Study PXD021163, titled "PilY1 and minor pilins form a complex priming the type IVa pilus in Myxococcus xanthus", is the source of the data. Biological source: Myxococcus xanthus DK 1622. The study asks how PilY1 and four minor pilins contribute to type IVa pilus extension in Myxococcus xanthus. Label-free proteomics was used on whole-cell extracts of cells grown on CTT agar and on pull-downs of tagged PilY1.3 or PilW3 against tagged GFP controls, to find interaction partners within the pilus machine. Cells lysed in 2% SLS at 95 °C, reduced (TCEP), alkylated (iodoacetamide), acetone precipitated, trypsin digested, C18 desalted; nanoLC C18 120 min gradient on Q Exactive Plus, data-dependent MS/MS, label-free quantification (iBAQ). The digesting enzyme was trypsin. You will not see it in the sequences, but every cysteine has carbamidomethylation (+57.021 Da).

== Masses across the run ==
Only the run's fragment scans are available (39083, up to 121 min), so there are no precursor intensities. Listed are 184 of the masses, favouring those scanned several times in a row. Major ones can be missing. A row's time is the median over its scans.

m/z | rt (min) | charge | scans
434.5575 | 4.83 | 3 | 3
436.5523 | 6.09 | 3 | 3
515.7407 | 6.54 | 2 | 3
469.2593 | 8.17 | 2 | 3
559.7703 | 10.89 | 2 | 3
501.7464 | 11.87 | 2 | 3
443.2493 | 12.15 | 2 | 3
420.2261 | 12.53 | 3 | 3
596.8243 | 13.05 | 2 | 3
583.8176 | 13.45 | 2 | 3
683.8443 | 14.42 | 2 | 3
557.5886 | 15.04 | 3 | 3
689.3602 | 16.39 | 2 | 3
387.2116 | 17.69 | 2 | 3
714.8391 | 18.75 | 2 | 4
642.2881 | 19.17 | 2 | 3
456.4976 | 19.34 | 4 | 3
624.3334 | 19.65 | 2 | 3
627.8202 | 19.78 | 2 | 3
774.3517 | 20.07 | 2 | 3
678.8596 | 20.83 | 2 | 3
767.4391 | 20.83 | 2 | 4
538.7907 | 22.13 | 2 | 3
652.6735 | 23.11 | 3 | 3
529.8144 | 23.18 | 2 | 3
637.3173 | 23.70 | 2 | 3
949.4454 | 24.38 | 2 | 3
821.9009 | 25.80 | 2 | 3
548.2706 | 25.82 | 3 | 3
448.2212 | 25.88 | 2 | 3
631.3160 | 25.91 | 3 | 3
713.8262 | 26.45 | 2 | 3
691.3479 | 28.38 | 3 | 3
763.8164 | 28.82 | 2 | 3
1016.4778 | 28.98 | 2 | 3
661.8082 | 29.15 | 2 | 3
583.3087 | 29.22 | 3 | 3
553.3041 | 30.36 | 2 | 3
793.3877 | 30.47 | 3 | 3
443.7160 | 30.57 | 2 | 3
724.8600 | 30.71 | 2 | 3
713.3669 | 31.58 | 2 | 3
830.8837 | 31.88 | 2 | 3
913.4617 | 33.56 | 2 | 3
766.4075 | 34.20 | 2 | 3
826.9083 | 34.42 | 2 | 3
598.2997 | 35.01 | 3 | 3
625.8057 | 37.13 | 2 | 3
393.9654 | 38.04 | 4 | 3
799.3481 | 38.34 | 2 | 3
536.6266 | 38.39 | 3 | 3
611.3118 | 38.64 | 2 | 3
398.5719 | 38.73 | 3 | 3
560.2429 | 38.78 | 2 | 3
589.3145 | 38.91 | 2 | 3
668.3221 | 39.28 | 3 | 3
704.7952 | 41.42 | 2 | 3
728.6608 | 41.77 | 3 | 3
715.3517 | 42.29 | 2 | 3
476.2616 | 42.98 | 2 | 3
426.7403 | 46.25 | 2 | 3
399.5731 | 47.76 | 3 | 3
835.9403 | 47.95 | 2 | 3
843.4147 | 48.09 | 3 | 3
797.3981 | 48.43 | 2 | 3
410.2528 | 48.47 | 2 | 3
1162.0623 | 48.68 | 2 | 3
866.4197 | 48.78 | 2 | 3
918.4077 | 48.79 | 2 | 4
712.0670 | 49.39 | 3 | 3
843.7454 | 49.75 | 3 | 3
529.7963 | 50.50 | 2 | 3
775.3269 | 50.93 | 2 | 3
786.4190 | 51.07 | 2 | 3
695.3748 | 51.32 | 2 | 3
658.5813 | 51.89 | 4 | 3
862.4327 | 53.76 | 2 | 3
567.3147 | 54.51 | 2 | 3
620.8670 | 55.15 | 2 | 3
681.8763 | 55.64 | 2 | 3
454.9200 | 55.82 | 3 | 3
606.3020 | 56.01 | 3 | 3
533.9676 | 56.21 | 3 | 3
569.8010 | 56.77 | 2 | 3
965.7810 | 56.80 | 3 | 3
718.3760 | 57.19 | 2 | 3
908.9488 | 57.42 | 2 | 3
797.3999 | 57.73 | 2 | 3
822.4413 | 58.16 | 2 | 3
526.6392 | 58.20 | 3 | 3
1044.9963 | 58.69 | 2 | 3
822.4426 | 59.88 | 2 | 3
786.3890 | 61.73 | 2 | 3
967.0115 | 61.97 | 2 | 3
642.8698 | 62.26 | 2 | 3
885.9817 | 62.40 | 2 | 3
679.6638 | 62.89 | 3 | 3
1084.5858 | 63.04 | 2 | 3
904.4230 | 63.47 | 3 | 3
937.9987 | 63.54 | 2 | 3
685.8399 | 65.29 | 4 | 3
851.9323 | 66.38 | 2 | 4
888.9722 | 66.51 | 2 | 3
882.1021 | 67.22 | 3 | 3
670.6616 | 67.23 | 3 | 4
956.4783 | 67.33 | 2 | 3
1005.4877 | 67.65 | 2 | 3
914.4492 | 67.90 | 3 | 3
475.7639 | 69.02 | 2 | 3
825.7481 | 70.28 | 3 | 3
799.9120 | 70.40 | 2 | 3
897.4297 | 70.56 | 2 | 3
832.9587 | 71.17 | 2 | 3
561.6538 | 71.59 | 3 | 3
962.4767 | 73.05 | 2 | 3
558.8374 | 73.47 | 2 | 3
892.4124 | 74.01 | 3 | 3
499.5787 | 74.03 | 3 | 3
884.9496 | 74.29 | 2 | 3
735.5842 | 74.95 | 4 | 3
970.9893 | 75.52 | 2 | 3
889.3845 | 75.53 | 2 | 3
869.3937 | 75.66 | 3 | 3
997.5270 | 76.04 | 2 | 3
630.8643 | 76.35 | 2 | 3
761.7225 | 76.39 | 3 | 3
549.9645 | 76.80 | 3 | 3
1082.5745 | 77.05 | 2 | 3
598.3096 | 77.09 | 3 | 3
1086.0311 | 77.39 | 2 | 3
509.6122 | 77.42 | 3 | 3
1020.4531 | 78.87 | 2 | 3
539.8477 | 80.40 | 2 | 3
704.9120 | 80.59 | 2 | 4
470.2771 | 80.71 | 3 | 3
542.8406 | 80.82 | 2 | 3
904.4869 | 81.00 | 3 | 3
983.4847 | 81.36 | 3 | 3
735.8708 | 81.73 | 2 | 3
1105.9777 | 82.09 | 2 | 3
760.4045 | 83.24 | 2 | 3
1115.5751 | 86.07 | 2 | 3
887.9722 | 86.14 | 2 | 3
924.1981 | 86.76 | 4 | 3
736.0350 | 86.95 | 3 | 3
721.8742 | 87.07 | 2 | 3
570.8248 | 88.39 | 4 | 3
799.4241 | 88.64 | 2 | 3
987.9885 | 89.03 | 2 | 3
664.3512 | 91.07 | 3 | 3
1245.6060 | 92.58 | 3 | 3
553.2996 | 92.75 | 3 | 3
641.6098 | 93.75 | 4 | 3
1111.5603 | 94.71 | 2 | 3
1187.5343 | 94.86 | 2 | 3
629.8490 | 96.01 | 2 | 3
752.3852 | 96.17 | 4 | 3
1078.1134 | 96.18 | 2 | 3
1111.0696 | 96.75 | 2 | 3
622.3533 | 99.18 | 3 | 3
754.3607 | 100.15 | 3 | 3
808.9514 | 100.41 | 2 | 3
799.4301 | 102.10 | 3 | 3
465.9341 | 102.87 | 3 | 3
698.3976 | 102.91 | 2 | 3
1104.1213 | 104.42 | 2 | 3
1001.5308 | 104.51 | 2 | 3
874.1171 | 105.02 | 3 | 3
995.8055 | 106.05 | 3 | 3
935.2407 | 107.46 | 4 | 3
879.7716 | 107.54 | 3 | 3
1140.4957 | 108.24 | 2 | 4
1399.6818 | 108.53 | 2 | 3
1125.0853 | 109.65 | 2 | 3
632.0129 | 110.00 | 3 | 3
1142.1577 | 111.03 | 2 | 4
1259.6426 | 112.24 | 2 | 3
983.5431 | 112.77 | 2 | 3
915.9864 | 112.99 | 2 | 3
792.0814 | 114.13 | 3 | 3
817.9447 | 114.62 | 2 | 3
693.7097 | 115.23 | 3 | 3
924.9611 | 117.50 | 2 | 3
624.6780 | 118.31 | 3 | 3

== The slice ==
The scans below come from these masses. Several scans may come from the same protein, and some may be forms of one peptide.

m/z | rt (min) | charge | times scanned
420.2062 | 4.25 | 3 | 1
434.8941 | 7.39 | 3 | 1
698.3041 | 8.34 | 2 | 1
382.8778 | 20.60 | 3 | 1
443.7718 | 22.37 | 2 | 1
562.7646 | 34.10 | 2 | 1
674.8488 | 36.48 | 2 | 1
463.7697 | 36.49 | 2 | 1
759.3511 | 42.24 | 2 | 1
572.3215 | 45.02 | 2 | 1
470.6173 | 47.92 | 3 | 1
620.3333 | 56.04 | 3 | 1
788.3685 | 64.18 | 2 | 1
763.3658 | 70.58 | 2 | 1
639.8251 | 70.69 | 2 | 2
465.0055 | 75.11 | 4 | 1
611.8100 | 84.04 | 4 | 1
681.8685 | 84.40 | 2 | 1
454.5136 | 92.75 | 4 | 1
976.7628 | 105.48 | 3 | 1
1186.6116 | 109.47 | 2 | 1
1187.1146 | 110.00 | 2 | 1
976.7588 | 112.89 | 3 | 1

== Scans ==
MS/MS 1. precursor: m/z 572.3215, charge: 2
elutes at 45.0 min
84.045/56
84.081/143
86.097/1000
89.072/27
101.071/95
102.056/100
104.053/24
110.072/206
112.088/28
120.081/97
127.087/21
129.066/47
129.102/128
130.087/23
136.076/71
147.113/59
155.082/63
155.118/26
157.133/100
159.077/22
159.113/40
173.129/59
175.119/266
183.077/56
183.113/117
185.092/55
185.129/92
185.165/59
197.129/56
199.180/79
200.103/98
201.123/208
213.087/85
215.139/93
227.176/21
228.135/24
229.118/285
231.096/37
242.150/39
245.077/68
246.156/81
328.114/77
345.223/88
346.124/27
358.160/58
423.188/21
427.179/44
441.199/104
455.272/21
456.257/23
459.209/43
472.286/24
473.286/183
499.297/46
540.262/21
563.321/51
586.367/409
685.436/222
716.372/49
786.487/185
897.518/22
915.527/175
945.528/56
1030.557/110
Putative peptide: LN(deam)ETVIQVAR
Confidence: near certain
Identified fragments:
84.045,immonium E-H2O
86.097,immonium L/I
101.071,immonium Q
102.056,immonium E
112.088,immonium R-NH3
175.119,y1
201.123,a2
213.087,int ET-H2O
228.135,int QV
229.118,b2
231.096,int ET
242.150,int IQ
245.077,int N(deam)E
246.156,y2
328.114,int N(deam)ET-H2O
345.223,y3
346.124,int N(deam)ET
358.160,b3
441.199,b4-H2O
455.272,y4-H2O
456.257,y4-NH3
459.209,b4
473.286,y4
540.262,b5-H2O
563.321,p-H2O++
586.367,y5
685.436,y6
786.487,y7
897.518,y8-H2O
915.527,y8
1030.557,y9

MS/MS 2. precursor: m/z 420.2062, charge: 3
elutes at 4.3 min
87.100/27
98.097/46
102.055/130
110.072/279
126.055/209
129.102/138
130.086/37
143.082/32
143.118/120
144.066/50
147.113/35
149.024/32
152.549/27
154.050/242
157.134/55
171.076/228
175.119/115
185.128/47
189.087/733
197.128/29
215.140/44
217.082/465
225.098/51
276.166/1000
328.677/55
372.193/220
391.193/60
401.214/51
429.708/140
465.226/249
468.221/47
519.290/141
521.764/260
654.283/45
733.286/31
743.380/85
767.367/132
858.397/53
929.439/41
Putative peptide: SELADSHKDTR
Confidence: near certain
Identified fragments:
102.055,immonium E
110.072,immonium H
157.134,int LA-CO
175.119,y1
185.128,int LA
189.087,a2
217.082,b2
225.098,int SH
276.166,y2
328.677,y5++
372.193,y6++
391.193,y3
429.708,y7++
465.226,y8++
468.221,int DSHK
519.290,y4
521.764,y9++
743.380,y6
929.439,y8

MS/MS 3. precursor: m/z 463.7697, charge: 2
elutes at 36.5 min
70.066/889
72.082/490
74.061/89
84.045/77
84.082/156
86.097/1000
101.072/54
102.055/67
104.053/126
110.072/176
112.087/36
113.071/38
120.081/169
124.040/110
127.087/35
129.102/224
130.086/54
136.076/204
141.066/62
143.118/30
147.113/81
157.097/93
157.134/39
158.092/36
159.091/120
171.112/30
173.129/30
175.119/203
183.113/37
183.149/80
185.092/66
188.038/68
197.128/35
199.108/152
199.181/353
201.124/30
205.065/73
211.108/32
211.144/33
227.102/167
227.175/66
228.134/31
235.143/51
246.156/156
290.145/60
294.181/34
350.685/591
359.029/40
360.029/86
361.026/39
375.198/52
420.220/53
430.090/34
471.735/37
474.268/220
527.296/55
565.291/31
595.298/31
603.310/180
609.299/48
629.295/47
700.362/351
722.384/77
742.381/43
Putative peptide: LLPEVEAR
Confidence: near certain
Identified fragments:
70.066,immonium P
72.082,immonium V
84.045,immonium E-H2O
86.097,immonium L/I
102.055,immonium E
112.087,immonium R-NH3
158.092,y1-NH3
175.119,y1
183.149,int LP-CO
199.108,int PE-CO
199.181,a2
211.144,int LP
227.102,int PE
227.175,b2
246.156,y2
350.685,y6++
375.198,y3
474.268,y4
603.310,y5
700.362,y6

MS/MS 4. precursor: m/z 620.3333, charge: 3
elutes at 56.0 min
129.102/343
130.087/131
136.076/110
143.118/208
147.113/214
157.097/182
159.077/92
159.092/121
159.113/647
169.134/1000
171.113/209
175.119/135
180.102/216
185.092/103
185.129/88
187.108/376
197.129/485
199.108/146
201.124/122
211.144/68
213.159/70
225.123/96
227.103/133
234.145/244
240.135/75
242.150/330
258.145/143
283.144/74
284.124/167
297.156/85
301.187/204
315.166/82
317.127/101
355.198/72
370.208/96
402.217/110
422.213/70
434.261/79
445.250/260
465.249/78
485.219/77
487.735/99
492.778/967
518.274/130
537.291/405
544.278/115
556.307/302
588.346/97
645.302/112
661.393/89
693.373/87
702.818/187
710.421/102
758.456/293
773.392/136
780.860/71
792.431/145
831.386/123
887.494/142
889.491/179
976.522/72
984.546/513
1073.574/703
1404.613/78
Putative peptide: SVAGMGIAVPSPVHPSAPGK
Confidence: near certain
Identified fragments:
129.102,y1-H2O
130.087,y1-NH3
147.113,y1
159.113,a2
187.108,b2
240.135,b3-H2O
242.150,int GIA
258.145,b3
297.156,b4-H2O
301.187,y3
315.166,b4
317.127,int AGMG
355.198,y4-NH3
445.250,y9++
485.219,b6-H2O
518.274,int PSPVH
537.291,y11++
556.307,y6
693.373,y7
792.431,y8
889.491,y9
976.522,y10
1073.574,y11

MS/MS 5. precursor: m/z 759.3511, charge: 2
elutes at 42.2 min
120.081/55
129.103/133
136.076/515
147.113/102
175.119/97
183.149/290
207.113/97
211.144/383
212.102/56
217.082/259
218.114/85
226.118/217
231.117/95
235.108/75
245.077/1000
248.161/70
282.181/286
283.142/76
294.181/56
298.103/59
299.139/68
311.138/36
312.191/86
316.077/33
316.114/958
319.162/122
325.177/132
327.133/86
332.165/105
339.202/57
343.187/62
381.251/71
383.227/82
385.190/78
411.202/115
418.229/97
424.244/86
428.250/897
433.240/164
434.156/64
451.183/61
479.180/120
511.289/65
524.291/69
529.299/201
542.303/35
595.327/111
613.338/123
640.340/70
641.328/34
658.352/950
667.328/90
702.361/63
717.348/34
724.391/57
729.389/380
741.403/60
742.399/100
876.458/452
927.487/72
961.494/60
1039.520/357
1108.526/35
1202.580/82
Putative peptide: DEAYYFAPQGQTK
Confidence: near certain
Identified fragments:
120.081,immonium F
129.103,y1-H2O
136.076,immonium Y
147.113,y1
207.113,int AY-CO
217.082,a2
226.118,int PQ
235.108,int AY
245.077,b2
248.161,y2
283.142,int PQG
298.103,b3-H2O
299.139,int YY-CO
311.138,int YF
316.114,b3
327.133,int YY
411.202,int PQGQ
433.240,y4
451.183,a4
479.180,b4
640.340,y6-H2O
641.328,y6-NH3
658.352,y6
729.389,y7
876.458,y8
1039.520,y9
1202.580,y10

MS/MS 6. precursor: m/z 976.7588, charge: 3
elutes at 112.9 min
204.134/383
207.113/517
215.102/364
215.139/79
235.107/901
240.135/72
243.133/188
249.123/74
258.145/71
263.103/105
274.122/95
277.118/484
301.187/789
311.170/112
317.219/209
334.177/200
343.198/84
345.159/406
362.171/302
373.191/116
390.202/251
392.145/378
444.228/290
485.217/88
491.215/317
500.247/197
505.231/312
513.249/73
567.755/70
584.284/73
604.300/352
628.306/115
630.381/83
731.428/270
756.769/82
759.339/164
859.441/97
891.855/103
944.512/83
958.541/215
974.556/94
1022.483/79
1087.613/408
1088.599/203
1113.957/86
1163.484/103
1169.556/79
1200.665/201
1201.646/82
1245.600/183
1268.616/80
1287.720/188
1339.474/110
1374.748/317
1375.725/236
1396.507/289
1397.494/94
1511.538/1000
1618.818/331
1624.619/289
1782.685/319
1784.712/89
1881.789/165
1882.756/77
Putative peptide: VDFELVCLAVSAIN(deam)GCEMCMQSHEK
Confidence: very likely
Identified fragments:
207.113,y3++
215.102,b2
258.145,y2-H2O
334.177,a3
345.159,int CLA
362.171,b3
373.191,int LVC
390.202,int FEL
392.145,int DFE
444.228,int VCLA
491.215,b4
500.247,y4
505.231,int DFEL
604.300,b5
628.306,y5
759.339,y6
891.855,y15++
1339.474,y10
1396.507,y11
1511.538,y12
1624.619,y13
1782.685,y15
1881.789,y16

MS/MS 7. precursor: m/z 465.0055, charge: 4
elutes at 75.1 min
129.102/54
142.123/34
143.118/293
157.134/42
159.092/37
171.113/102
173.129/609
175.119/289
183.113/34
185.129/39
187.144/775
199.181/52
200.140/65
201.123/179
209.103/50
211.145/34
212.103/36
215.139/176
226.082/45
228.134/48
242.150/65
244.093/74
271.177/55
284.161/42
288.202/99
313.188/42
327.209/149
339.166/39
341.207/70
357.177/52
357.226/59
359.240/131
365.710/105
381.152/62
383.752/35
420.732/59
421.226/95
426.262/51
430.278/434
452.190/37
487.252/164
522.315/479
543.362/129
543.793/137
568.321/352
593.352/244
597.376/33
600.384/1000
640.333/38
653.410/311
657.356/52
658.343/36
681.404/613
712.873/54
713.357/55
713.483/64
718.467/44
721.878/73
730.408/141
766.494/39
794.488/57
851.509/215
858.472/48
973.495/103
Putative peptide: TLSLENLIDQHAPHIR
Confidence: near certain
Identified fragments:
175.119,y1
187.144,a2
215.139,b2
271.177,y2-NH3
284.161,b3-H2O
288.202,y2
339.166,int LEN-H2O
357.177,int LEN
365.710,y6++
381.152,int DQH
421.226,y7-NH3++
452.190,int DQHA
487.252,y8++
522.315,y4
543.793,y9++
593.352,y5
640.333,b6-H2O
657.356,y11++
658.343,b6
712.873,y12-H2O++
721.878,y12++
730.408,y6
858.472,y7
973.495,y8
Probably mixed in: SLRPNLLGLAALR, charge 3, m/z 465.29; its peaks: b2 201.123, b3 357.226, y3 359.240, y4 430.278, y5 543.362, b5 568.321, y6 600.384, b6 681.404, b7 794.488, b8 851.509

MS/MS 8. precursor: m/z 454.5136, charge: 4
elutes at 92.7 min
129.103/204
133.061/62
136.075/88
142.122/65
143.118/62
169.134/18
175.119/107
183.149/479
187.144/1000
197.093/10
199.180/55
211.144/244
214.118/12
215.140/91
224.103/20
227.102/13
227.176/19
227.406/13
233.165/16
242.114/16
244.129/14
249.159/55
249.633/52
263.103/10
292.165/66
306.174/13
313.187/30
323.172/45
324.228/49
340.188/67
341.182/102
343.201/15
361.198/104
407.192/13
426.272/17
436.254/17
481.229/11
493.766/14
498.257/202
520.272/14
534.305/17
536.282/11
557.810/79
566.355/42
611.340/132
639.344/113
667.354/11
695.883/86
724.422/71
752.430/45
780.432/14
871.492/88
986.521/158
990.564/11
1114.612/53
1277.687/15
Putative peptide: TIPIIYKDFLLHWR
Confidence: near certain
Identified fragments:
136.075,immonium Y
175.119,y1
183.149,int IP-CO
187.144,a2
199.180,int II-CO
211.144,int IP
215.140,b2
227.176,int II
244.129,int KD
249.633,y3++
263.103,int DF
292.165,int YK
306.174,y4++
324.228,int IPI
361.198,y2
407.192,int YKD
436.254,y6++
481.229,y3-NH3
493.766,y7++
498.257,y3
534.305,y12+++
557.810,y8++
611.340,y4
639.344,y9++
695.883,y10++
724.422,y5
752.430,y11++
871.492,y6
986.521,y7
1114.612,y8
1277.687,y9

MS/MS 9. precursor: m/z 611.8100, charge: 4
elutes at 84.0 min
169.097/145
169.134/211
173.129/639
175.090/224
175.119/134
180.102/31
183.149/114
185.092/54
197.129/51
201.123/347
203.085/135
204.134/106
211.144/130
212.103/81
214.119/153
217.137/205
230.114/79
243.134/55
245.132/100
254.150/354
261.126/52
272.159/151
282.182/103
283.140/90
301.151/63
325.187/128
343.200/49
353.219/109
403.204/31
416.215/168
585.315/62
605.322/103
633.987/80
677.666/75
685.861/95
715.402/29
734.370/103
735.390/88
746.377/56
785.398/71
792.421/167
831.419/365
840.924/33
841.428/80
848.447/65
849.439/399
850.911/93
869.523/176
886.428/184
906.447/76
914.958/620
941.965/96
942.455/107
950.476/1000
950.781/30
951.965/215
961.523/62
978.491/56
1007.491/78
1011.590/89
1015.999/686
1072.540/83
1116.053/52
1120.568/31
Putative peptide: AAASLMAMNNVYYRFRHMIGK
Confidence: near certain
Identified fragments:
173.129,int SL-CO
175.090,int MA-CO
201.123,int SL
203.085,int MA
204.134,y2
212.103,int AAS-H2O
214.119,b3
217.137,int LM-CO
230.114,int AAS
245.132,int LM
254.150,int ASL-H2O
272.159,int ASL
283.140,b4-H2O
301.151,b4
343.200,int AASL
403.204,int ASLM
585.315,y5
633.987,y15+++
677.666,y16+++
685.861,y10++
735.390,y11++
792.421,y12++
840.924,y13-NH3++
849.439,y13++
906.447,y14-NH3++
914.958,y14++
941.965,y15-NH3++
950.476,y15++
1007.491,y16-NH3++
1015.999,y16++
1072.540,y17++
1116.053,y18++

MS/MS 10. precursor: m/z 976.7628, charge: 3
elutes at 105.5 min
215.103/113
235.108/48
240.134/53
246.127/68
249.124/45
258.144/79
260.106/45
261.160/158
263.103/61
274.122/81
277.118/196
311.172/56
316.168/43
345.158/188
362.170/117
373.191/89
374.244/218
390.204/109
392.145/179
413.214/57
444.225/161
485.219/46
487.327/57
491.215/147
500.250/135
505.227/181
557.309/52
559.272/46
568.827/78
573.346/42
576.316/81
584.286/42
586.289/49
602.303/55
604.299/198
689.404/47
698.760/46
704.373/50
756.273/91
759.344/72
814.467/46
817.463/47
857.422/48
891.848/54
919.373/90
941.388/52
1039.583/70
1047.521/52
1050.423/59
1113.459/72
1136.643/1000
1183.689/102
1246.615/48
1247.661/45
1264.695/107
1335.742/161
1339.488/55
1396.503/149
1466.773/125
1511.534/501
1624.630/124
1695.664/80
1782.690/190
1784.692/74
The same precursor as scan 6, but 7 min earlier. The peaks in common include scan 6's y4, y6, y10, y11, y12, y13, y15 and y15++.
Putative peptide: VDFELVCLAVSAIN(deam)GCEMCMQSHEK
Confidence: near certain
Identified fragments:
215.103,b2
258.144,y2-H2O
345.158,int CLA
362.170,b3
373.191,int LVC
390.204,int FEL
392.145,int DFE
413.214,y3
444.225,int VCLA
491.215,b4
500.250,y4
505.227,int DFEL
586.289,b5-H2O
604.299,b5
698.760,y11++
756.273,y12++
759.344,y6
891.848,y15++
919.373,y7
941.388,y16++
1047.521,b9
1050.423,y8
1113.459,y19++
1339.488,y10
1396.503,y11
1511.534,y12
1624.630,y13
1695.664,y14
1782.690,y15

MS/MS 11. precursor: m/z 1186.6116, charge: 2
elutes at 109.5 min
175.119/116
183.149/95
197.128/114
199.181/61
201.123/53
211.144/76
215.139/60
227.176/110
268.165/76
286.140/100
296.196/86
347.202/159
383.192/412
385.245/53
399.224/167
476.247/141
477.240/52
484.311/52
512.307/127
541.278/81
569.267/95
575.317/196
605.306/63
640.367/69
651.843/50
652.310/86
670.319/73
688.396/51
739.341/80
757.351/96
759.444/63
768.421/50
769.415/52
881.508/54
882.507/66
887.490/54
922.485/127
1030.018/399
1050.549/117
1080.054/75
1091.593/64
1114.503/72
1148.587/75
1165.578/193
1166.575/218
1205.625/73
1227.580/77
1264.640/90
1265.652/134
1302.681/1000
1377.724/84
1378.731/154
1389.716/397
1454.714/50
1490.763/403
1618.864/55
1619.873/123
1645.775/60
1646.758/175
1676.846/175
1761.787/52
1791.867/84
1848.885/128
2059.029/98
Putative peptide: LTVPLGDWTSPGGGFQAIVEATR
Confidence: near certain
Identified fragments:
175.119,y1
183.149,int PL-CO
197.128,b2-H2O
201.123,int TV
211.144,int PL
215.139,b2
268.165,int PLG
286.140,int LGD
296.196,b3-H2O
347.202,y3
383.192,int PLGD
476.247,y4
575.317,y5
651.843,y13++
670.319,int PLGDWT
688.396,y6
759.444,y7
887.490,y8
1030.018,y20++
1091.593,y10
1205.625,y12
1302.681,y13
1389.716,y14
1490.763,y15
1676.846,y16
1791.867,y17
1848.885,y18
2059.029,y20

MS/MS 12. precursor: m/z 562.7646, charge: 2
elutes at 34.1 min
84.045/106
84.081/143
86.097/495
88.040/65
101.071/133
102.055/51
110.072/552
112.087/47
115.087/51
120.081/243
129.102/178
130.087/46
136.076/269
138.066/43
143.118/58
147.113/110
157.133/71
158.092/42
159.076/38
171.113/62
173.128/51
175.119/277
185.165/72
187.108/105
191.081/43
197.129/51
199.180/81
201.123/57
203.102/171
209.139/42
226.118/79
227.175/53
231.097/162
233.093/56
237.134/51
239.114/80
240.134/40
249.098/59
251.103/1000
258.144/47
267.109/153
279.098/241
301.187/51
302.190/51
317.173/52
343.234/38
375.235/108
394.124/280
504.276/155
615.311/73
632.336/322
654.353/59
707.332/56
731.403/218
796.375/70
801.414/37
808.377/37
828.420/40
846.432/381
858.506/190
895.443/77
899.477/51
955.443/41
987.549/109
Putative peptide: DYDVQESLR
Confidence: near certain
Identified fragments:
84.045,immonium E-H2O
86.097,immonium L/I
88.040,a1
101.071,immonium Q
102.055,immonium E
112.087,immonium R-NH3
136.076,immonium Y
158.092,y1-NH3
173.128,int SL-CO
175.119,y1
201.123,int SL
251.103,a2
279.098,b2
375.235,y3
394.124,b3
504.276,y4
615.311,y5-NH3
632.336,y5
731.403,y6
828.420,y7-H2O
846.432,y7

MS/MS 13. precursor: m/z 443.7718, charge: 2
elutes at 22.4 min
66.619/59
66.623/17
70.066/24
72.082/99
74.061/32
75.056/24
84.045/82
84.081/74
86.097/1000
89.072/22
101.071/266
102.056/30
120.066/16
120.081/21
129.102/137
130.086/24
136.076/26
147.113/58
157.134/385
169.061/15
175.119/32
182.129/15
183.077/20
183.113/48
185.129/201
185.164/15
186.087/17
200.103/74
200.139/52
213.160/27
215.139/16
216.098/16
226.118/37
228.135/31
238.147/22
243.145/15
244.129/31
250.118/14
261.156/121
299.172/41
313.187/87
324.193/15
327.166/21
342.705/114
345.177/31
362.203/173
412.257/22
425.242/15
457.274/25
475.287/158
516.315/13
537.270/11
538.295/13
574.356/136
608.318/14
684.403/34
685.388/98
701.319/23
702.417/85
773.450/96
Putative peptide: LAQVLTNK
Confidence: near certain
Identified fragments:
72.082,immonium V
74.061,immonium T
84.045,immonium Q-NH3
84.081,immonium K-NH3
86.097,immonium L/I
101.071,immonium Q
129.102,y1-H2O
130.086,y1-NH3
147.113,y1
157.134,a2
185.129,b2
185.164,int VL-CO
200.103,int AQ
200.139,int QV-CO
213.160,int VL
215.139,int LT
216.098,int TN
228.135,int QV
238.147,y4++
243.145,y2-H2O
244.129,y2-NH3
261.156,y2
299.172,int AQV
313.187,b3
342.705,y6-H2O++
345.177,y3-NH3
362.203,y3
412.257,b4
457.274,y4-H2O
475.287,y4
574.356,y5
684.403,y6-H2O
685.388,y6-NH3
702.417,y6
773.450,y7

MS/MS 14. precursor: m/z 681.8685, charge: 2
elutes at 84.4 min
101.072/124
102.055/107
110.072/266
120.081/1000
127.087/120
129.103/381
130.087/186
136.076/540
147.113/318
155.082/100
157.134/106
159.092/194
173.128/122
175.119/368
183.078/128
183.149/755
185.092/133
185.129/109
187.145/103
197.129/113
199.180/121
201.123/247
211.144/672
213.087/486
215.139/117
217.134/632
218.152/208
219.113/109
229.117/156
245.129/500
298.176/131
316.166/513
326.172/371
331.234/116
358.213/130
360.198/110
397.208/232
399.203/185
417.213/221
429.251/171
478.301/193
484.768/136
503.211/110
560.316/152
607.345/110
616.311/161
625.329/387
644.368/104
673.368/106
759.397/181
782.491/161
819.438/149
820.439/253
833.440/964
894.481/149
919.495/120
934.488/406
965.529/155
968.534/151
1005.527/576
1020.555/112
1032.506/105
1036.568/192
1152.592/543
Putative peptide: LPFATPEEFLAK
Confidence: near certain
Identified fragments:
102.055,immonium E
120.081,immonium F
129.103,y1-H2O
130.087,y1-NH3
147.113,y1
157.134,int LA-CO
183.149,a2
185.129,int LA
201.123,y2-NH3
211.144,b2
217.134,int PF-CO
218.152,y2
219.113,int FA
245.129,int PF
316.166,int PFA
331.234,y3
358.213,b3
417.213,int PFAT
429.251,b4
478.301,y4
503.211,int PEEF
607.345,y5
625.329,y11++
833.440,y7
934.488,y8
1005.527,y9
1032.506,b9
1152.592,y10

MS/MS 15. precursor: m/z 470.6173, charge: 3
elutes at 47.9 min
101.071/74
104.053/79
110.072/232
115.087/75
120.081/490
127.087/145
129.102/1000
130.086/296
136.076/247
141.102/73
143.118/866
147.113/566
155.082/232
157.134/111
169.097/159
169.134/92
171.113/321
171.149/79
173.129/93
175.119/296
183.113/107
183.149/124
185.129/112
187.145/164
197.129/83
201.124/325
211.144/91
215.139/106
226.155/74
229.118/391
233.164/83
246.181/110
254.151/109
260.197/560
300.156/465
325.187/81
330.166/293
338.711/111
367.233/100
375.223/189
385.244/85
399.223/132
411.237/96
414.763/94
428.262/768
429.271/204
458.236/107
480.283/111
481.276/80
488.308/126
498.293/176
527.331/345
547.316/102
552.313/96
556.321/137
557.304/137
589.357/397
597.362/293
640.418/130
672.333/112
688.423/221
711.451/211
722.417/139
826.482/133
Putative peptide: AVKPPGTAVTLDLK
Confidence: near certain
Identified fragments:
129.102,y1-H2O
130.086,y1-NH3
141.102,b3-H2O++
143.118,a2
147.113,y1
171.113,b2
260.197,y2
330.166,int TLD
375.223,y3
385.244,int AVTL
488.308,y4
547.316,y11-H2O++
556.321,y11++
589.357,y5
688.423,y6
722.417,b8

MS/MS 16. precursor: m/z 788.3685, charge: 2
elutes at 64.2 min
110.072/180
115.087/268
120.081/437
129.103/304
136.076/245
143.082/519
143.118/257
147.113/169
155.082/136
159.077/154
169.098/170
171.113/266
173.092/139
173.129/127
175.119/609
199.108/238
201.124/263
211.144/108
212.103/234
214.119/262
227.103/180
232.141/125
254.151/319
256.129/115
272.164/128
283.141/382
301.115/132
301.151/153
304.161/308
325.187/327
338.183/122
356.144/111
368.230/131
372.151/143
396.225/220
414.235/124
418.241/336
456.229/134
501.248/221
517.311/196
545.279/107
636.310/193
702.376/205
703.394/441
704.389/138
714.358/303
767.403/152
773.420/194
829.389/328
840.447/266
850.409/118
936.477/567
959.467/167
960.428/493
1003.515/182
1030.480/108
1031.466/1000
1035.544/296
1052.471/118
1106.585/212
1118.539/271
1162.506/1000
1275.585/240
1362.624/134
Putative peptide: AAASLMAMN(deam)NVYYR
Confidence: near certain
Identified fragments:
115.087,a2
136.076,immonium Y
143.082,b2
159.077,int AS
173.129,int SL-CO
175.119,y1
201.124,int SL
214.119,b3
283.141,b4-H2O
301.151,b4
338.183,y2
396.225,b5-H2O
414.235,b5
501.248,y3
545.279,b6
714.358,y5
829.389,y6
960.428,y7
1031.466,y8
1162.506,y9
1275.585,y10
1362.624,y11

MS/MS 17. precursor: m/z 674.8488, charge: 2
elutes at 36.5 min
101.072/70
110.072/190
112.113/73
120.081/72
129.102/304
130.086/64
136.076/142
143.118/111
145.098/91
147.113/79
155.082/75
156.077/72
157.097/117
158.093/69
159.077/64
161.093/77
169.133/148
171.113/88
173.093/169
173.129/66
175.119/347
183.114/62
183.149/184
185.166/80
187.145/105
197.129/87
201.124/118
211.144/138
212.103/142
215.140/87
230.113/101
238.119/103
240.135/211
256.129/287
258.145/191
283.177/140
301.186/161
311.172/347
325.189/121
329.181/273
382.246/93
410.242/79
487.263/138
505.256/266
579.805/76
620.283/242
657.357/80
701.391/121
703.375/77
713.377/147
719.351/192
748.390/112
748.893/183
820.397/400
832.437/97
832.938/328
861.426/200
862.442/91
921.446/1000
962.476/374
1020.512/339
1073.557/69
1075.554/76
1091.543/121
Putative peptide: VGTAVTTVDAAGMR
Confidence: near certain
Identified fragments:
129.102,a2
143.118,int AV-CO
145.098,int TA-CO
155.082,int TA-H2O
157.097,b2
158.093,y1-NH3
159.077,int GT
171.113,int AV
173.093,int TA
173.129,int VT-CO
175.119,y1
183.114,int VT-H2O
201.124,int VT
212.103,int GTA-H2O
230.113,int GTA
240.135,b3-H2O
258.145,b3
301.186,a4
311.172,b4-H2O
329.181,b4
410.242,b5-H2O
505.256,y5
620.283,y6
719.351,y7
820.397,y8
921.446,y9
1020.512,y10
1091.543,y11

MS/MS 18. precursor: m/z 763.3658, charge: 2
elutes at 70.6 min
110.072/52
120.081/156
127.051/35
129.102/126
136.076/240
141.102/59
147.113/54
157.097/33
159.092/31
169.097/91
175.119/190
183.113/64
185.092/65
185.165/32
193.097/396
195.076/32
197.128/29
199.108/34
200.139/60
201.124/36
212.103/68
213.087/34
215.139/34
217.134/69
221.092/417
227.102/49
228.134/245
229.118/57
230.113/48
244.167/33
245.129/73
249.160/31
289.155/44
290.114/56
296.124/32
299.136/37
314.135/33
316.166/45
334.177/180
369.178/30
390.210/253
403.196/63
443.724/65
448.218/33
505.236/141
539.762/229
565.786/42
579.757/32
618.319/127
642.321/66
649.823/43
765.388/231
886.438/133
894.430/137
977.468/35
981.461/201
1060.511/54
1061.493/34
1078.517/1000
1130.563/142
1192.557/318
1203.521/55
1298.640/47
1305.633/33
Putative peptide: GYINPSEFLDSQR
Confidence: near certain
Identified fragments:
120.081,immonium F
136.076,immonium Y
157.097,int PS-CO
175.119,y1
185.092,int PS
193.097,a2
200.139,int IN-CO
201.124,int LD-CO
212.103,int NP
221.092,b2
228.134,int IN
229.118,int LD
296.124,int PSE-H2O
299.136,int NPS
314.135,int PSE
316.166,b3-H2O
334.177,b3
390.210,y3
448.218,b4
505.236,y4
539.762,y9++
618.319,y5
765.388,y6
894.430,y7
981.461,y8
1060.511,y9-H2O
1061.493,y9-NH3
1078.517,y9
1192.557,y10
1305.633,y11

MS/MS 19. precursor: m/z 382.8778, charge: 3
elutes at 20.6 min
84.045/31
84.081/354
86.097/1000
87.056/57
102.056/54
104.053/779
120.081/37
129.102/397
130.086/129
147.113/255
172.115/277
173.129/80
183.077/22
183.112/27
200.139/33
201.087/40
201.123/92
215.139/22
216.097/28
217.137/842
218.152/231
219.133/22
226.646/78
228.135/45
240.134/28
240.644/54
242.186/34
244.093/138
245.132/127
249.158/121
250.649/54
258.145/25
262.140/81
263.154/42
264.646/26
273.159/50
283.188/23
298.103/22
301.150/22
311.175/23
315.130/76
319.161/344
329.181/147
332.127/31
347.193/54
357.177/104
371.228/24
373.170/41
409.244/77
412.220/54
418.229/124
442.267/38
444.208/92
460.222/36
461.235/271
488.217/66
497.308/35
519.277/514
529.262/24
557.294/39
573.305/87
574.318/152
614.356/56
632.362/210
Putative peptide: LKEAMLNEAK
Confidence: near certain
Identified fragments:
84.045,immonium E-H2O
84.081,immonium K-NH3
86.097,immonium L/I
87.056,immonium N
102.056,immonium E
104.053,immonium M
129.102,y1-H2O
130.086,y1-NH3
147.113,y1
183.077,int EA-H2O
200.139,y2-H2O
201.087,int EA
201.123,y2-NH3
216.097,int NE-CO
218.152,y2
228.135,int LN
240.134,int KE-H2O
242.186,b2
244.093,int NE
258.145,int KE
315.130,int NEA
329.181,y3-H2O
332.127,int EAM
347.193,y3
357.177,int LNE
371.228,b3
442.267,b4
444.208,y4-NH3
460.222,int KEAM
461.235,y4
488.217,int MLNE
557.294,y5-NH3
573.305,b5
574.318,y5
Probably mixed in: MLTVGDK, charge 2, m/z 382.20; its peaks: b2 245.132, y2 262.140, y3 319.161, y4 418.229, y5 519.277, y6 632.362

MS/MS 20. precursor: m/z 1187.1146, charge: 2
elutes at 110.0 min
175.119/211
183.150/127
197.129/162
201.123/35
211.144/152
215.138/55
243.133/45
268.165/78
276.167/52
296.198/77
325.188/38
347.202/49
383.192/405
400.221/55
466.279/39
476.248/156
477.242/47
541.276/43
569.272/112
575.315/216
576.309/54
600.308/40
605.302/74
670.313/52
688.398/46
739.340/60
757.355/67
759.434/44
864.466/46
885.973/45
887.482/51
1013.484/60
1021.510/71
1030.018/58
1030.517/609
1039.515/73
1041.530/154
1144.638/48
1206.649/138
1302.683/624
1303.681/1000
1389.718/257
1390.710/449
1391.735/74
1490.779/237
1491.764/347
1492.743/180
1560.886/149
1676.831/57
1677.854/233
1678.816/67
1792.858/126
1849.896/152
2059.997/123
Putative peptide: LTVPLGDWTSPGGGFQAIVEATR picked at isotope +1
Confidence: likely
Other contenders: LTVPLGDWTSPGGGFQ(deam)AIVEATR, long shot
Identified fragments, taking the likeliest candidate:
175.119,y1
197.129,b2-H2O
215.138,b2
268.165,int PLG
276.167,y2
296.198,b3-H2O
347.202,y3
383.192,int PLGD
476.248,y4
569.272,int PLGDW
575.315,y5
688.398,y6
759.434,y7
864.466,b8-H2O
887.482,y8
1021.510,y20-NH3++
1030.018,y20++
1030.517,y20++ isotope
1302.683,y13
1303.681,y13 isotope
1389.718,y14
1390.710,y14 isotope
1490.779,y15
1676.831,y16

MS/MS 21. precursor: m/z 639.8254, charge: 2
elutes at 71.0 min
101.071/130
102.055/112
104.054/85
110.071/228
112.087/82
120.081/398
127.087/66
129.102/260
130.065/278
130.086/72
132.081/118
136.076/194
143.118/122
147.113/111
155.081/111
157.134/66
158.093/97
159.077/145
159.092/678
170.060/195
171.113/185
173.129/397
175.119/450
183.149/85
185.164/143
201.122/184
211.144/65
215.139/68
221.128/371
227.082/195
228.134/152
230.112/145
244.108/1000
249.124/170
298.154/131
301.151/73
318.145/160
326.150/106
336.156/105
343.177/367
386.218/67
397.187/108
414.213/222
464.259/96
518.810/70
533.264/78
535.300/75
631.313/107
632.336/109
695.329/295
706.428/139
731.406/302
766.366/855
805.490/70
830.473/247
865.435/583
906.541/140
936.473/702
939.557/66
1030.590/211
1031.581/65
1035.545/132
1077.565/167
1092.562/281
Putative peptide: WGVAVACAFAAR
Confidence: near certain
Identified fragments:
112.087,immonium R-NH3
120.081,immonium F
143.118,int VA-CO
158.093,y1-NH3
159.092,immonium W
171.113,int VA
175.119,y1
228.134,int GVA
244.108,b2
343.177,b3
386.218,a4
414.213,b4
464.259,y4
535.300,y5
631.313,p-NH3++
695.329,y6
766.366,y7
865.435,y8
936.473,y9
1035.545,y10
1092.562,y11

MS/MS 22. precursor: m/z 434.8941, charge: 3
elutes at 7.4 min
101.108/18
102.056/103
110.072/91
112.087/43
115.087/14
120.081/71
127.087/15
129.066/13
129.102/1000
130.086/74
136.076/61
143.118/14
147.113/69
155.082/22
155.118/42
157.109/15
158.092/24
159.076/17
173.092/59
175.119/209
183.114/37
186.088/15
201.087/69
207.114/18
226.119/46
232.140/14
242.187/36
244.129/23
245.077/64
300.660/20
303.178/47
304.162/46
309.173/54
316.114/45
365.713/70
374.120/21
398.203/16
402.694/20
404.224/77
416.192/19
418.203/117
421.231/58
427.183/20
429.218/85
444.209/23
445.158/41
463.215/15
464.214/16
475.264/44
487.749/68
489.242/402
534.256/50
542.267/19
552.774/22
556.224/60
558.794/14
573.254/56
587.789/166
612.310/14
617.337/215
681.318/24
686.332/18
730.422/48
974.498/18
Putative peptide: KAEDELKANER
Confidence: near certain
Identified fragments:
101.108,a1
102.056,immonium E
112.087,immonium R-NH3
157.109,y1-H2O
158.092,y1-NH3
175.119,y1
183.114,b2-NH3
186.088,int AN
242.187,int LK
245.077,int ED
300.660,y5-NH3++
304.162,y2
309.173,y5++
316.114,int AED
365.713,y6++
374.120,int EDE
418.203,y3
421.231,y7-H2O++
427.183,b4-NH3
429.218,p-NH3+++
444.209,b4
445.158,int AEDE
487.749,y8++
489.242,y4
556.224,b5-NH3
573.254,b5
587.789,y10++
617.337,y5
686.332,b6
730.422,y6
974.498,y8
Probably mixed in: AERPASNTATAGR, charge 3, m/z 434.56; its peaks: b2 201.087, y2 232.140, y3 303.178, y4 404.224, y5 475.264, b6 612.310

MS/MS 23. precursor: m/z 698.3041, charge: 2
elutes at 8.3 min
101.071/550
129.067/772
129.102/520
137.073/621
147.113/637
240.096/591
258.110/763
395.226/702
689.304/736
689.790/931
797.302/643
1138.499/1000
Putative peptide: QESSSSEHEFTK
Confidence: very likely
Identified fragments:
101.071,a1
129.102,y1-H2O
147.113,y1
240.096,b2-H2O
258.110,b2
395.226,y3
689.304,p-H2O++
689.790,p-NH3++
1138.499,y10

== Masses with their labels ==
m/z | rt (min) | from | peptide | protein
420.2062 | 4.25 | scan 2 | SELADSHKDTR | ahpD
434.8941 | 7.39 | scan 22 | KAEDELKANER | SpoVR-like protein (Q1D058)
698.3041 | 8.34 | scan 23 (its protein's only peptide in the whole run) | QESSSSEHEFTK | Uncharacterized protein (Q1DB12) (rests on one peptide)
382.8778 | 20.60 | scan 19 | LKEAMLNEAK | ahpD
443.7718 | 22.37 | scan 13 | LAQVLTNK | ahpD
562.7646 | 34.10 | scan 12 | DYDVQESLR | Transcriptional regulator, ROK family (Q1CY52)
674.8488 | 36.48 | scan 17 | VGTAVTTVDAAGMR | Transcriptional regulator, ROK family (Q1CY52)
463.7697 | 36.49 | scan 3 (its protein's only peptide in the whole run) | LLPEVEAR | Transcriptional regulator, TetR family (Q1CYY8) (rests on one peptide)
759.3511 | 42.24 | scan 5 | DEAYYFAPQGQTK | SpoVR-like protein (Q1D058)
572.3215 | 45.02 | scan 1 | LN(deam)ETVIQVAR | encA
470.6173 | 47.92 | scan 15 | AVKPPGTAVTLDLK | DnaK family protein (Q1D5W3)
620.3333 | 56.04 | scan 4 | SVAGMGIAVPSPVHPSAPGK | Transcriptional regulator, ROK family (Q1CY52)
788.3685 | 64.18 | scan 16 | AAASLMAMN(deam)NVYYR | ahpD
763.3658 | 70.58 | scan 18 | GYINPSEFLDSQR | SpoVR-like protein (Q1D058)
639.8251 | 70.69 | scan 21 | WGVAVACAFAAR | ahpD
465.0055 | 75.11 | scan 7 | TLSLENLIDQHAPHIR | SpoVR-like protein (Q1D058)
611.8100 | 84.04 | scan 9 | AAASLMAMNNVYYRFRHMIGK | ahpD
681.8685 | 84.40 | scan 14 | LPFATPEEFLAK | DnaK family protein (Q1D5W3)
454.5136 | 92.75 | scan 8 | TIPIIYKDFLLHWR | encA
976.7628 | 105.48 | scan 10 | VDFELVCLAVSAIN(deam)GCEMCMQSHEK | ahpD
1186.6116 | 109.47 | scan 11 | LTVPLGDWTSPGGGFQAIVEATR | encA
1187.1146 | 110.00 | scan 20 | LTVPLGDWTSPGGGFQAIVEATR picked at isotope +1 (uncertain) | encA, if the peptide is right
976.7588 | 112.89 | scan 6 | VDFELVCLAVSAIN(deam)GCEMCMQSHEK | ahpD

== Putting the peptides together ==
- Scans 1, 8 and 11: 3 peptides of Type 1 encapsulin shell protein EncA (encA, Q1D6H4). These scans cover residues 20-29, 84-97 and 148-170 of its 287 residues. Scan 20 may belong here too.
- Scans 2, 6, 9, 10, 13, 16, 19 and 21: 7 peptides of Alkyl hydroperoxide reductase AhpD (ahpD, Q1DC08). These scans cover residues 9-19, 37-48, 52-61, 76-96 and 111-143 of its 174 residues.
- Scans 4, 12 and 17: 3 peptides of Transcriptional regulator, ROK family (MXAN_6549, Q1CY52). These scans cover residues 3-16, 147-166 and 177-185 of its 408 residues.
- Scans 5, 7, 18 and 22: 4 peptides of SpoVR-like protein (MXAN_5828, Q1D058). These scans cover residues 156-171, 178-188, 201-213 and 257-269 of its 497 residues.
- Scans 14 and 15: 2 peptides of DnaK family protein (MXAN_3778, Q1D5W3). These scans cover residues 15-26 and 42-55 of its 772 residues.